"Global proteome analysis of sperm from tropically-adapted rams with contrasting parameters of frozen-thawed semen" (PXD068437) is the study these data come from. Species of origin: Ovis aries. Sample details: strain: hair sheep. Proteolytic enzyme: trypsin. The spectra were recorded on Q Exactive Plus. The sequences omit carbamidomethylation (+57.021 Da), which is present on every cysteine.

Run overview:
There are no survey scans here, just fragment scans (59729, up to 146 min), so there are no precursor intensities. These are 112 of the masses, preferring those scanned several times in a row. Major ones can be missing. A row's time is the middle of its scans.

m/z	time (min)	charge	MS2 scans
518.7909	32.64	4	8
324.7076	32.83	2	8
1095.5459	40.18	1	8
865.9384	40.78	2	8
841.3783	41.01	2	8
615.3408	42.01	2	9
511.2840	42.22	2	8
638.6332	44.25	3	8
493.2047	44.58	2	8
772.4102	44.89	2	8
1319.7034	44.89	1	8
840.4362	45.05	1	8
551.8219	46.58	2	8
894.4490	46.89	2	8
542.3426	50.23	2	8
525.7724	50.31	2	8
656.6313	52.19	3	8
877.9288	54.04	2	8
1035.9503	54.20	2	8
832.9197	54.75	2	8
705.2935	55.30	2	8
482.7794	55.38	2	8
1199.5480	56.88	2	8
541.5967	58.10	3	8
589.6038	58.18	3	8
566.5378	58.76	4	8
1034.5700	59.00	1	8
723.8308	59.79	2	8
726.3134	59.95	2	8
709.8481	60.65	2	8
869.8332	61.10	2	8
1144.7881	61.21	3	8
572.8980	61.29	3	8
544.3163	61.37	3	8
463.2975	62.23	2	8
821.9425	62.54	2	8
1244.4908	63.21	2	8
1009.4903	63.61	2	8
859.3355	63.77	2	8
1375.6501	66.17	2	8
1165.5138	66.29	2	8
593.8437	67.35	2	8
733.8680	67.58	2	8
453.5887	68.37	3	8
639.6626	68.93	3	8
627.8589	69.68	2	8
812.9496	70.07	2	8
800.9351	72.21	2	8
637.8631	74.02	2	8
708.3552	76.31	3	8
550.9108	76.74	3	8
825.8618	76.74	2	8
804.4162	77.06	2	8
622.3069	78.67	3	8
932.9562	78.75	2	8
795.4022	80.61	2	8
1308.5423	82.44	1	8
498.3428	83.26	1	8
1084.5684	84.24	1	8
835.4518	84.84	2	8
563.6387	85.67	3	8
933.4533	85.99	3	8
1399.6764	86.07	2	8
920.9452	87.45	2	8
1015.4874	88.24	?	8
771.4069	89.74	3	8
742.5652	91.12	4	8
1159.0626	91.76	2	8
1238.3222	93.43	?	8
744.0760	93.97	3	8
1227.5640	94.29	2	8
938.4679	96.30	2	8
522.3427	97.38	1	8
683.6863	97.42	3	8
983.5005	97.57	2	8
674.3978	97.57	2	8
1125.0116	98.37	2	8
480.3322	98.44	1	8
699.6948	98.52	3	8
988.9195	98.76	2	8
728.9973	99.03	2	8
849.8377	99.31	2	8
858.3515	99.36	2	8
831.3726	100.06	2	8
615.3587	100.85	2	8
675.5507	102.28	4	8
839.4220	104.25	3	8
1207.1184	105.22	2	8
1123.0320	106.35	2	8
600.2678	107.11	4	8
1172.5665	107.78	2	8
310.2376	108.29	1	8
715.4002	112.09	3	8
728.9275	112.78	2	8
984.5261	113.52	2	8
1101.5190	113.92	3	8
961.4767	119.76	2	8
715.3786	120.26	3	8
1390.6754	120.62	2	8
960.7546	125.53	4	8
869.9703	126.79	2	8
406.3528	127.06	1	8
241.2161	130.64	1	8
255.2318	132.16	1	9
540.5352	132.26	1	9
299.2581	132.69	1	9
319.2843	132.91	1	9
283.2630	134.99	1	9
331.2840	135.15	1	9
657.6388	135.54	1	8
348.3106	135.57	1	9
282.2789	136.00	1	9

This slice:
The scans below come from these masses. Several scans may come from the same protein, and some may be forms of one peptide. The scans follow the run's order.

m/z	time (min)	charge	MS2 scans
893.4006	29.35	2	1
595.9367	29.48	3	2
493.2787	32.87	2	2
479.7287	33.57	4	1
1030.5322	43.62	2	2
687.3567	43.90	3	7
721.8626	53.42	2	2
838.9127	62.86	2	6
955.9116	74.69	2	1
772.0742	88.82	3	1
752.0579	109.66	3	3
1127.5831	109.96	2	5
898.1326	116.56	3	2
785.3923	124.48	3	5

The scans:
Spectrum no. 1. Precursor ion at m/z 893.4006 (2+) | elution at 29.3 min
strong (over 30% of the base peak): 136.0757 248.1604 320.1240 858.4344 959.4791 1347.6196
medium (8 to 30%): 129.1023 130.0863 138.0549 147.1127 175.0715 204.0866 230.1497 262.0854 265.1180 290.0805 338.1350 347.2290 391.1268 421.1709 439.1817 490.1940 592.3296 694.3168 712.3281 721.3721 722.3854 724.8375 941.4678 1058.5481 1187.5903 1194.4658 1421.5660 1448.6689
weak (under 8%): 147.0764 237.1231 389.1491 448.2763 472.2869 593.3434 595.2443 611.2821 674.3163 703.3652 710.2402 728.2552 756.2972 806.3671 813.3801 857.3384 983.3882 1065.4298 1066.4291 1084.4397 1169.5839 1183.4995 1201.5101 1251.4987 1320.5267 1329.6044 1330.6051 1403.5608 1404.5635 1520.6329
Best match: SSYTCEVTHEGSTVTK
Assignment confidence: 0.99
Lower-ranked matches: n/a
Source protein: Ig-like domain-containing protein (JEQ12_007521, A0A836CU14)
Ions assigned:
129.1023	y(1)-H2O
130.0863	y(1)-NH3
136.0757	immonium Y
147.0764	a(2)
147.1127	y(1)
175.0715	b(2)
230.1497	y(2)-H2O
237.1231	int YT-CO
248.1604	y(2)
262.0854	int TC
265.1180	int YT
290.0805	int CE
320.1240	b(3)-H2O
338.1350	b(3)
347.2290	y(3)
389.1491	int CEV
391.1268	int TCE
421.1709	b(4)-H2O
439.1817	b(4)
448.2763	y(4)
490.1940	int TCEV
592.3296	y(6)
674.3163	y(12)^2
703.3652	y(7)-H2O
710.2402	b(6)-H2O
721.3721	y(7)
724.8375	y(13)^2
728.2552	b(6)
806.3671	y(14)^2
858.4344	y(8)
941.4678	y(9)-H2O
959.4791	y(9)
1058.5481	y(10)
1065.4298	b(9)
1066.4291	b(9) M+1
1169.5839	y(11)-H2O
1187.5903	y(11)
1194.4658	b(10)
1251.4987	b(11)
1320.5267	b(12)-H2O
1329.6044	y(12)-H2O
1330.6051	y(12)-NH3
1347.6196	y(12)
1421.5660	b(13)-H2O
1448.6689	y(13)
1520.6329	b(14)-H2O

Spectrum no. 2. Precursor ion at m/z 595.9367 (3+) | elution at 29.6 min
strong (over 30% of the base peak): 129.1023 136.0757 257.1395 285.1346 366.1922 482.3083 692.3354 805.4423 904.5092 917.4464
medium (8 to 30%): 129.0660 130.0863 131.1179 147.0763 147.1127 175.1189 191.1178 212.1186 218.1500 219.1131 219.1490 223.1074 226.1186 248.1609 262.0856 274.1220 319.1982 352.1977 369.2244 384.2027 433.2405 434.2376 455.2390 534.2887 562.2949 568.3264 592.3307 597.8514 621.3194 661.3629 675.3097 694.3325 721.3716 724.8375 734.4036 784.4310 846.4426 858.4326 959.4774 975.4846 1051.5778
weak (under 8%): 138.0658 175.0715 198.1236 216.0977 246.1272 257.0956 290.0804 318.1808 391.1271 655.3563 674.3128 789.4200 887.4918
Same neutral mass as scan 1, in a different charge state and at about the same time. The peaks in common include scan 1's y(1), y(2), y(6), y(7), y(8), y(9), y(12)^2 and y(13)^2.
Best match: SSYTCEVTHEGSTVTK
Assignment confidence: 0.90
Lower-ranked matches: n/a
Source protein: Ig-like domain-containing protein (JEQ12_007521, A0A836CU14)
Ions assigned:
129.1023	y(1)-H2O
130.0863	y(1)-NH3
136.0757	immonium Y
147.0763	a(2)
147.1127	y(1)
175.0715	b(2)
248.1609	y(2)
592.3307	y(6)
674.3128	y(12)^2
721.3716	y(7)
724.8375	y(13)^2
858.4326	y(8)
959.4774	y(9)
Looks chimeric with: HFVALSTNTAK (2+, m/z 594.82): y(2) 218.1500, b(2) 285.1346, y(3) 319.1982, b(3) 384.2027, y(4) 433.2405, b(4) 455.2390, y(5) 534.2887, b(5) 568.3264, y(6) 621.3194, b(6) 655.3563, y(7) 734.4036, y(8) 805.4423, y(9) 904.5092, y(10) 1051.5778

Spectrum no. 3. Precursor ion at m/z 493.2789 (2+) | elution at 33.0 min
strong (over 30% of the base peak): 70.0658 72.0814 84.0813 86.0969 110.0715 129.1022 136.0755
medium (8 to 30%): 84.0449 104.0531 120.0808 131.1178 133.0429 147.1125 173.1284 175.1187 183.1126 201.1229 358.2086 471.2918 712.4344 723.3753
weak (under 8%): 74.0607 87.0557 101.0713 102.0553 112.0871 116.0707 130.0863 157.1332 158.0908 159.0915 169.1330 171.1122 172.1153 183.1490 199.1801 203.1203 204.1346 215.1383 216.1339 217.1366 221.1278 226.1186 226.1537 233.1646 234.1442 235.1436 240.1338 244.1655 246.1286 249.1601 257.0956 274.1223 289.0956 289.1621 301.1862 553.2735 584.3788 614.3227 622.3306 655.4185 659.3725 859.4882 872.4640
Best match: LCGAILGGPK
Assignment confidence: 0.99
Lower-ranked matches: n/a
Source protein: Cathepsin B (JEQ12_009354, A0A836AFX3)
Ions assigned:
70.0658	immonium P
84.0813	immonium K-NH3
86.0969	immonium L/I
129.1022	y(1)-H2O
130.0863	y(1)-NH3
133.0429	immonium C(cam)
147.1125	y(1)
226.1537	y(2)-H2O
244.1655	y(2)
246.1286	a(2)
274.1223	b(2)
289.0956	int CGA
301.1862	y(3)
358.2086	y(4)
471.2918	y(5)
584.3788	y(6)
655.4185	y(7)
712.4344	y(8)
872.4640	y(9)

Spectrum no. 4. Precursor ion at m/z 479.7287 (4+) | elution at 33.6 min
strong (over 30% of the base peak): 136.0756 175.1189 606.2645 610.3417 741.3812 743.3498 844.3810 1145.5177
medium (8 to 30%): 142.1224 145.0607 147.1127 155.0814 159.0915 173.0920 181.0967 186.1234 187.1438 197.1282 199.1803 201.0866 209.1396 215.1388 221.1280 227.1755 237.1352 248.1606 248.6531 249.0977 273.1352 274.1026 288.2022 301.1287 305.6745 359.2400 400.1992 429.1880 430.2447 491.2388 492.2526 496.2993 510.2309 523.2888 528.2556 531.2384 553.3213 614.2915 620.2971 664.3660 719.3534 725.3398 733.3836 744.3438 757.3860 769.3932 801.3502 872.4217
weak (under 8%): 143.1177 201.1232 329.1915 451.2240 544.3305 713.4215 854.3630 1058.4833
Best match: SGVYQHVSGEMMGGHAIR
Assignment confidence: 0.99
Lower-ranked matches: n/a
Source protein: Cathepsin B (JEQ12_009354, A0A836AFX3)
Ions assigned:
136.0756	immonium Y
145.0607	b(2)
175.1189	y(1)
248.6531	y(4)^2
274.1026	int SGE
288.2022	y(2)
305.6745	y(6)^2
359.2400	y(3)
429.1880	int YQH
496.2993	y(4)
528.2556	int VYQH
553.3213	y(5)
610.3417	y(6)
741.3812	y(7)
872.4217	y(8)
1058.4833	y(10)
1145.5177	y(11)

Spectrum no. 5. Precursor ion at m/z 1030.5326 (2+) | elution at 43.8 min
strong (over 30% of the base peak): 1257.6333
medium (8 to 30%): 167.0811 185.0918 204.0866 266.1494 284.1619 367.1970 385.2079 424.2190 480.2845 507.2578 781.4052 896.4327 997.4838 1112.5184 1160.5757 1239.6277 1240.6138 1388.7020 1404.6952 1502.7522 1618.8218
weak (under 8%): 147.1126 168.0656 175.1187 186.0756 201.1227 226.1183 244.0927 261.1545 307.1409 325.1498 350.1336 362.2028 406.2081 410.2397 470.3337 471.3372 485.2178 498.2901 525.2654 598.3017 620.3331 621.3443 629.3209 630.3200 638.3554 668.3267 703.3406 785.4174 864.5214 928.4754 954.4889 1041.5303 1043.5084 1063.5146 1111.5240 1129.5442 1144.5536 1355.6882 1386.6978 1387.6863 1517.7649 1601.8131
Best match: SAPSVTLFPPSKEELDTNK
Assignment confidence: 0.99
Lower-ranked matches: n/a
Source protein: Ig-like domain-containing protein (JEQ12_007521, A0A836CU14)
Ions assigned:
147.1126	y(1)
167.0811	int PS-H2O
185.0918	int PS
201.1227	int VT
261.1545	y(2)
266.1494	int PSV-H2O
284.1619	int PSV
325.1498	b(4)-H2O
362.2028	y(3)
385.2079	int PSVT
410.2397	int PPSK
424.2190	b(5)-H2O
498.2901	int PSVTL
525.2654	b(6)-H2O
629.3209	y(11)^2
638.3554	b(7)-H2O
668.3267	int PPSKEE
785.4174	b(8)-H2O
1063.5146	y(9)
1160.5757	y(10)
1239.6277	y(11)-H2O
1240.6138	y(11)-NH3
1257.6333	y(11)
1386.6978	y(12)-H2O
1387.6863	y(12)-NH3
1404.6952	y(12)
1517.7649	y(13)
1601.8131	y(14)-NH3
1618.8218	y(14)

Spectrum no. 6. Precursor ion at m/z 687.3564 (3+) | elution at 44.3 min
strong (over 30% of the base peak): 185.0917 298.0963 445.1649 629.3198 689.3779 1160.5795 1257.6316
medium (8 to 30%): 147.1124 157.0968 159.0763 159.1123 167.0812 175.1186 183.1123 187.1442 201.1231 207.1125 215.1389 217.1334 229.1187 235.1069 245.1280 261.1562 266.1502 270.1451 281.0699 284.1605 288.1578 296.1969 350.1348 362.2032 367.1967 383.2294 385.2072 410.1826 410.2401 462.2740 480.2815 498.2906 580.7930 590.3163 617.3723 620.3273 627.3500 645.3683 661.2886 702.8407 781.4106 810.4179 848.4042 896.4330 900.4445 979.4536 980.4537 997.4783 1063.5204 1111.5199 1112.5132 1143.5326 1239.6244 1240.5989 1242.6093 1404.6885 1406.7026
Same neutral mass as scan 5, in a different charge state and at about the same time. The peaks in common include scan 5's y(1), y(2), y(3), y(9), y(10), y(11), y(11)^2 and y(12).
Best match: SAPSVTLFPPSKEELDTNK
Assignment confidence: 0.99
Lower-ranked matches: n/a
Source protein: Ig-like domain-containing protein (JEQ12_007521, A0A836CU14)
Ions assigned:
147.1124	y(1)
159.0763	b(2)
261.1562	y(2)
266.1502	int PSV-H2O
270.1451	int SVT-H2O
284.1605	int PSV
288.1578	int SVT
362.2032	y(3)
385.2072	int PSVT
410.2401	int PPSK
498.2906	int PSVTL
580.7930	y(10)^2
590.3163	y(5)
629.3198	y(11)^2
848.4042	y(7)
900.4445	b(17)^2
1063.5204	y(9)
1160.5795	y(10)
1239.6244	y(11)-H2O
1240.5989	y(11)-NH3
1257.6316	y(11)
1404.6885	y(12)

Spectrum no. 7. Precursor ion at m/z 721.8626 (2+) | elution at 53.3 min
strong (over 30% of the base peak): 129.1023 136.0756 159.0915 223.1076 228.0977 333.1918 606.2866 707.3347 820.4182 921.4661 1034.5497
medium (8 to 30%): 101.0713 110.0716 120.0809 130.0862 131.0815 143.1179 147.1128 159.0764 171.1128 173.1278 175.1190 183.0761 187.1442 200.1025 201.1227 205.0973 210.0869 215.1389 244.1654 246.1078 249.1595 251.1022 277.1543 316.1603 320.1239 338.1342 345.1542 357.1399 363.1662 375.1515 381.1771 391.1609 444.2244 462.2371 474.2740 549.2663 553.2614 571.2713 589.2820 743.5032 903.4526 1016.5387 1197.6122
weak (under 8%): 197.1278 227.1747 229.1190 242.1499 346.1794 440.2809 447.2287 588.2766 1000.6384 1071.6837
Best match: ASSYLTLTGSEWK
Assignment confidence: 0.99
Lower-ranked matches: n/a
Source protein: Ig-like domain-containing protein (JEQ12_007521, A0A836CU14)
Ions assigned:
129.1023	y(1)-H2O
130.0862	y(1)-NH3
131.0815	a(2)
136.0756	immonium Y
147.1128	y(1)
159.0764	b(2)
159.0915	immonium W
187.1442	int LT-CO
197.1278	int LT-H2O
215.1389	int LT
223.1076	int SY-CO
228.0977	b(3)-H2O
246.1078	b(3)
249.1595	int YL-CO
251.1022	int SY
277.1543	int YL
320.1239	int SSY-H2O
333.1918	y(2)
338.1342	int SSY
375.1515	int TGSE
391.1609	b(4)-H2O
444.2244	y(3)-H2O
462.2371	y(3)
549.2663	y(4)
588.2766	y(5)-H2O
606.2866	y(5)
707.3347	y(6)
820.4182	y(7)
903.4526	y(8)-H2O
921.4661	y(8)
1016.5387	y(9)-H2O
1034.5497	y(9)
1197.6122	y(10)

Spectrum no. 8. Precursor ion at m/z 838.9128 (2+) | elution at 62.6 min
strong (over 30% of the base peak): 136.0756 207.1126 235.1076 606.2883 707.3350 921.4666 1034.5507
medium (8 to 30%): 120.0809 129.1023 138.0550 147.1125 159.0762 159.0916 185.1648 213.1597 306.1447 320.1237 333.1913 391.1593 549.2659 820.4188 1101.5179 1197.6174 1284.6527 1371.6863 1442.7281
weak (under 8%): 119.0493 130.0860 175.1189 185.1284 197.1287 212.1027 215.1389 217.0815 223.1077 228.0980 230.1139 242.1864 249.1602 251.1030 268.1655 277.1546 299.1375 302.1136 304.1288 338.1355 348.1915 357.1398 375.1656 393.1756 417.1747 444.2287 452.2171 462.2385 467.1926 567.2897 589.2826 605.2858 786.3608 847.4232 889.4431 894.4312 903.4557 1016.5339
Compared with scan 7, this peptide measures about 234.10 Da heavier. Shared peaks include scan 7's y(3), y(4), y(5), y(6), y(7), y(8), y(9) and y(10). Shifted by that mass: that scan's b(2) to 393.1756 (b(4) here).
Best match: YAASSYLTLTGSEWK
Assignment confidence: 0.99
Lower-ranked matches: n/a
Source protein: Ig-like domain-containing protein (JEQ12_007521, A0A836CU14)
Ions assigned:
129.1023	y(1)-H2O
130.0860	y(1)-NH3
136.0756	immonium Y
147.1125	y(1)
159.0762	int AS
159.0916	immonium W
197.1287	int LT-H2O
207.1126	a(2)
212.1027	int AAS-H2O
215.1389	int LT
217.0815	int SE
223.1077	int SY-CO
230.1139	int AAS
235.1076	b(2)
249.1602	int YL-CO
251.1030	int SY
277.1546	int YL
306.1447	b(3)
320.1237	int SSY-H2O
333.1913	y(2)
338.1355	int SSY
375.1656	b(4)-H2O
393.1756	b(4)
444.2287	y(3)-H2O
462.2385	y(3)
549.2659	y(4)
606.2883	y(5)
707.3350	y(6)
820.4188	y(7)
903.4557	y(8)-H2O
921.4666	y(8)
1016.5339	y(9)-H2O
1034.5507	y(9)
1197.6174	y(10)
1284.6527	y(11)
1371.6863	y(12)

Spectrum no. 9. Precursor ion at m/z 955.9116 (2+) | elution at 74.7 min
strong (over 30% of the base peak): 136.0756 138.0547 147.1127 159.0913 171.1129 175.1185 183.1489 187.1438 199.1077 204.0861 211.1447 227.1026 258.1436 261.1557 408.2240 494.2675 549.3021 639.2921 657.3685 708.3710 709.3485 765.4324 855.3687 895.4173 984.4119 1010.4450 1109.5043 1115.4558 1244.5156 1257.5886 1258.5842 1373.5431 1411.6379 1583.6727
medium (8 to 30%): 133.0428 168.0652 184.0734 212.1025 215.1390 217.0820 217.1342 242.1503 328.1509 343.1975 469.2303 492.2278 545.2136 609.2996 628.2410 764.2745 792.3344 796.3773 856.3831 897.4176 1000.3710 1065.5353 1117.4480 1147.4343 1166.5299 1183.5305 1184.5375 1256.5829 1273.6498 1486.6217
Best match: TPEPLEEMESEFSEEK
Assignment confidence: 0.99
Lower-ranked matches: n/a
Source protein: Uncharacterized protein (A0AC11AZS2)
Ions assigned:
147.1127	y(1)
171.1129	a(2)
199.1077	b(2)
258.1436	y(2)-H2O
328.1509	b(3)
469.2303	int EPLE
492.2278	y(4)
639.2921	y(5)
792.3344	y(13)^2
796.3773	b(7)
855.3687	y(7)
984.4119	y(8)
1115.4558	y(9)
1244.5156	y(10)
1373.5431	y(11)
1486.6217	y(12)
1583.6727	y(13)

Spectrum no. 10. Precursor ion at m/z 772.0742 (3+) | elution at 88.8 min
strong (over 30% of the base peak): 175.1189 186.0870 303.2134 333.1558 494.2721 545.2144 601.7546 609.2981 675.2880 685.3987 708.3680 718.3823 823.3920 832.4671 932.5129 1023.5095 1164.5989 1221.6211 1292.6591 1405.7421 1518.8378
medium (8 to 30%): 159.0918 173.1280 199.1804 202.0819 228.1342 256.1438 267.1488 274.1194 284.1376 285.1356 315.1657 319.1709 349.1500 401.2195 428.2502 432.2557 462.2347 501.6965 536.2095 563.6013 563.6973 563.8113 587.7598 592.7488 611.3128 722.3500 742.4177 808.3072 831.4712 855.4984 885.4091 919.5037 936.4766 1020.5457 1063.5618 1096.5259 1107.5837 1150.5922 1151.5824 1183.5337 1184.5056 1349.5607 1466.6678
Best match: unassigned
A peptide near this m/z would explain some peaks: NAFFSNIILAGGSTSFPGLDKR (3+, m/z 771.41): y(1) 175.1189, b(2) 186.0870, y(2) 303.2134, b(3) 333.1558, y(6) 685.3987, y(7) 832.4671, y(8) 919.5037, b(9) 1020.5457, y(10) 1107.5837, y(11) 1164.5989, y(12) 1221.6211, b(13) 1292.6591, y(14) 1405.7421

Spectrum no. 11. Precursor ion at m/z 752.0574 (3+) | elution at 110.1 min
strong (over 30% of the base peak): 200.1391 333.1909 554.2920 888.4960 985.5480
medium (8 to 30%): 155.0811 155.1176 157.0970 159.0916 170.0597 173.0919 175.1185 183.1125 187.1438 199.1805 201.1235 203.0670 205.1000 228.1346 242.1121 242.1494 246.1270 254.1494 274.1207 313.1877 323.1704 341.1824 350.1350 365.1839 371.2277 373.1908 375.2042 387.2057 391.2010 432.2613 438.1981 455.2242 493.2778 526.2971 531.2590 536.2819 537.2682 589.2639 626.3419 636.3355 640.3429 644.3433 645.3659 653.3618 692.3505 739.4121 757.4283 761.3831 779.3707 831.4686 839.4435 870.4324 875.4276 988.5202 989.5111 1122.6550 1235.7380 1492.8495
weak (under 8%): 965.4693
Best match: ATVVCLISDFYPGSVNVVWK
Assignment confidence: 0.99
Lower-ranked matches: n/a
Source protein: Ig-like domain-containing protein (JEQ12_007521, A0A836CU14)
Ions assigned:
155.0811	b(2)-H2O
159.0916	immonium W
173.0919	b(2)
242.1121	int PGS
254.1494	b(3)-H2O
313.1877	int VNV
333.1909	y(2)
341.1824	int PGSV
350.1350	int SDF
371.2277	b(4)
373.1908	int VCL
387.2057	int CLI
432.2613	y(3)
455.2242	int PGSVN
493.2778	y(9)^2
531.2590	b(5)
554.2920	int PGSVNV
626.3419	b(6)-H2O
644.3433	b(6)
645.3659	y(5)
739.4121	b(7)-H2O
757.4283	b(7)
831.4686	y(7)
888.4960	y(8)
985.5480	y(9)

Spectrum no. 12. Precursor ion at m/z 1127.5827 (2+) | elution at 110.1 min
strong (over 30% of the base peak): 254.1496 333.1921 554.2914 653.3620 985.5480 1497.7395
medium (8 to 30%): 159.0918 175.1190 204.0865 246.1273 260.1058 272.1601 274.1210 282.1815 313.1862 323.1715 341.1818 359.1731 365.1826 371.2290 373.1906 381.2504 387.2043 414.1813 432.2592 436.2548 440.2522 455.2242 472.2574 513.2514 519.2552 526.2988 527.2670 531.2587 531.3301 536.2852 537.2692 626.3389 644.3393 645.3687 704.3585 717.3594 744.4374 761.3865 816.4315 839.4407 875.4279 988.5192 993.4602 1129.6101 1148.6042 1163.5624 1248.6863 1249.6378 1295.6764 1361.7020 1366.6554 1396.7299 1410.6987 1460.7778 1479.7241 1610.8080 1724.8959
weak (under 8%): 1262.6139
Same neutral mass as scan 11, in a different charge state and at about the same time. Shared peaks include scan 11's b(4), b(5), b(6), y(2), y(3), y(5) and y(9).
Best match: ATVVCLISDFYPGSVNVVWK
Assignment confidence: 0.99
Lower-ranked matches: n/a
Source protein: Ig-like domain-containing protein (JEQ12_007521, A0A836CU14)
Ions assigned:
159.0918	immonium W
246.1273	int CL-CO
254.1496	b(3)-H2O
260.1058	int VC
272.1601	b(3)
274.1210	int CL
313.1862	int VNV
333.1921	y(2)
341.1818	int PGSV
359.1731	int VVC
371.2290	b(4)
373.1906	int VCL
387.2043	int CLI
432.2592	y(3)
455.2242	int PGSVN
472.2574	int VVCL
513.2514	b(5)-H2O
531.2587	b(5)
531.3301	y(4)
554.2914	int PGSVNV
626.3389	b(6)-H2O
644.3393	b(6)
645.3687	y(5)
744.4374	y(6)
985.5480	y(9)
1148.6042	y(10)
1295.6764	y(11)
1366.6554	b(12)
1410.6987	y(12)
1479.7241	y(13)-H2O
1497.7395	y(13)
1610.8080	y(14)

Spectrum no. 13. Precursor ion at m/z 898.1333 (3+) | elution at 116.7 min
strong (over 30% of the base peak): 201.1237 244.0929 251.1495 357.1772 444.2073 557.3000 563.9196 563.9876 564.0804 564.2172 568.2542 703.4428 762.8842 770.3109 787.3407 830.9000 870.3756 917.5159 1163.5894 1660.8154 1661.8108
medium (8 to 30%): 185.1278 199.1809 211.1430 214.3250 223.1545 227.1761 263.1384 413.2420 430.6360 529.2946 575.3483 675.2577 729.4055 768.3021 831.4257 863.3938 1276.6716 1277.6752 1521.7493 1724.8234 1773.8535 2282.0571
Best match: no reliable match
A peptide near this m/z would explain some peaks: SLQDIIAILGM[Oxidation]DELSEEDKLTVSR (3+, m/z 897.80): b(2) 201.1237, b(4) 444.2073, y(5) 575.3483, y(6) 703.4428, y(10) 1163.5894, y(11) 1276.6716

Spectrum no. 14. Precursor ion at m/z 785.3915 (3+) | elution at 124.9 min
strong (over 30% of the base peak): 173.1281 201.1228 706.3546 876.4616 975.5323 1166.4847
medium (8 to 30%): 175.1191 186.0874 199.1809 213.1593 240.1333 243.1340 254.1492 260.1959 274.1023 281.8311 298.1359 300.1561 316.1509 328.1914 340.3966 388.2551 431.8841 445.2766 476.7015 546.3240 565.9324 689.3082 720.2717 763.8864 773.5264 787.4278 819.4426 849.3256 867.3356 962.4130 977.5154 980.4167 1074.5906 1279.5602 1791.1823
Best match: unassigned

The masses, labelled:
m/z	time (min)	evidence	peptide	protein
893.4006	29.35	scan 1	SSYTCEVTHEGSTVTK	Ig-like domain-containing protein (A0A836CU14)
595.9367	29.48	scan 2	SSYTCEVTHEGSTVTK	Ig-like domain-containing protein (A0A836CU14)
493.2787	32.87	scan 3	LCGAILGGPK	Cathepsin B (A0A836AFX3)
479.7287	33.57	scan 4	SGVYQHVSGEMMGGHAIR	Cathepsin B (A0A836AFX3)
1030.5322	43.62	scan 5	SAPSVTLFPPSKEELDTNK	Ig-like domain-containing protein (A0A836CU14)
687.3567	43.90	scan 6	SAPSVTLFPPSKEELDTNK	Ig-like domain-containing protein (A0A836CU14)
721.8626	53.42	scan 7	ASSYLTLTGSEWK	Ig-like domain-containing protein (A0A836CU14)
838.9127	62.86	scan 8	YAASSYLTLTGSEWK	Ig-like domain-containing protein (A0A836CU14)
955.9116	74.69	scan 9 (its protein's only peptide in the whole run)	TPEPLEEMESEFSEEK	Uncharacterized protein (A0AC11AZS2) (rests on one peptide)
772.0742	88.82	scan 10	no label	-
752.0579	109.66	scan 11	ATVVCLISDFYPGSVNVVWK	Ig-like domain-containing protein (A0A836CU14)
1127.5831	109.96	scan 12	ATVVCLISDFYPGSVNVVWK	Ig-like domain-containing protein (A0A836CU14)
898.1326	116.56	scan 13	no label	-
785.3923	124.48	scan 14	no label	-

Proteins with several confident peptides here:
- Scans 1, 2, 5, 6, 7, 8, 11 and 12: 5 peptides of Ig-like domain-containing protein (JEQ12_007521, A0A836CU14). These scans cover residues 354-392, 415-429 and 432-447 of its 455 residues.
- Scans 3 and 4: 2 peptides of Cathepsin B (JEQ12_009354, A0A836AFX3). These scans cover residues 624-633 and 830-847 of its 901 residues.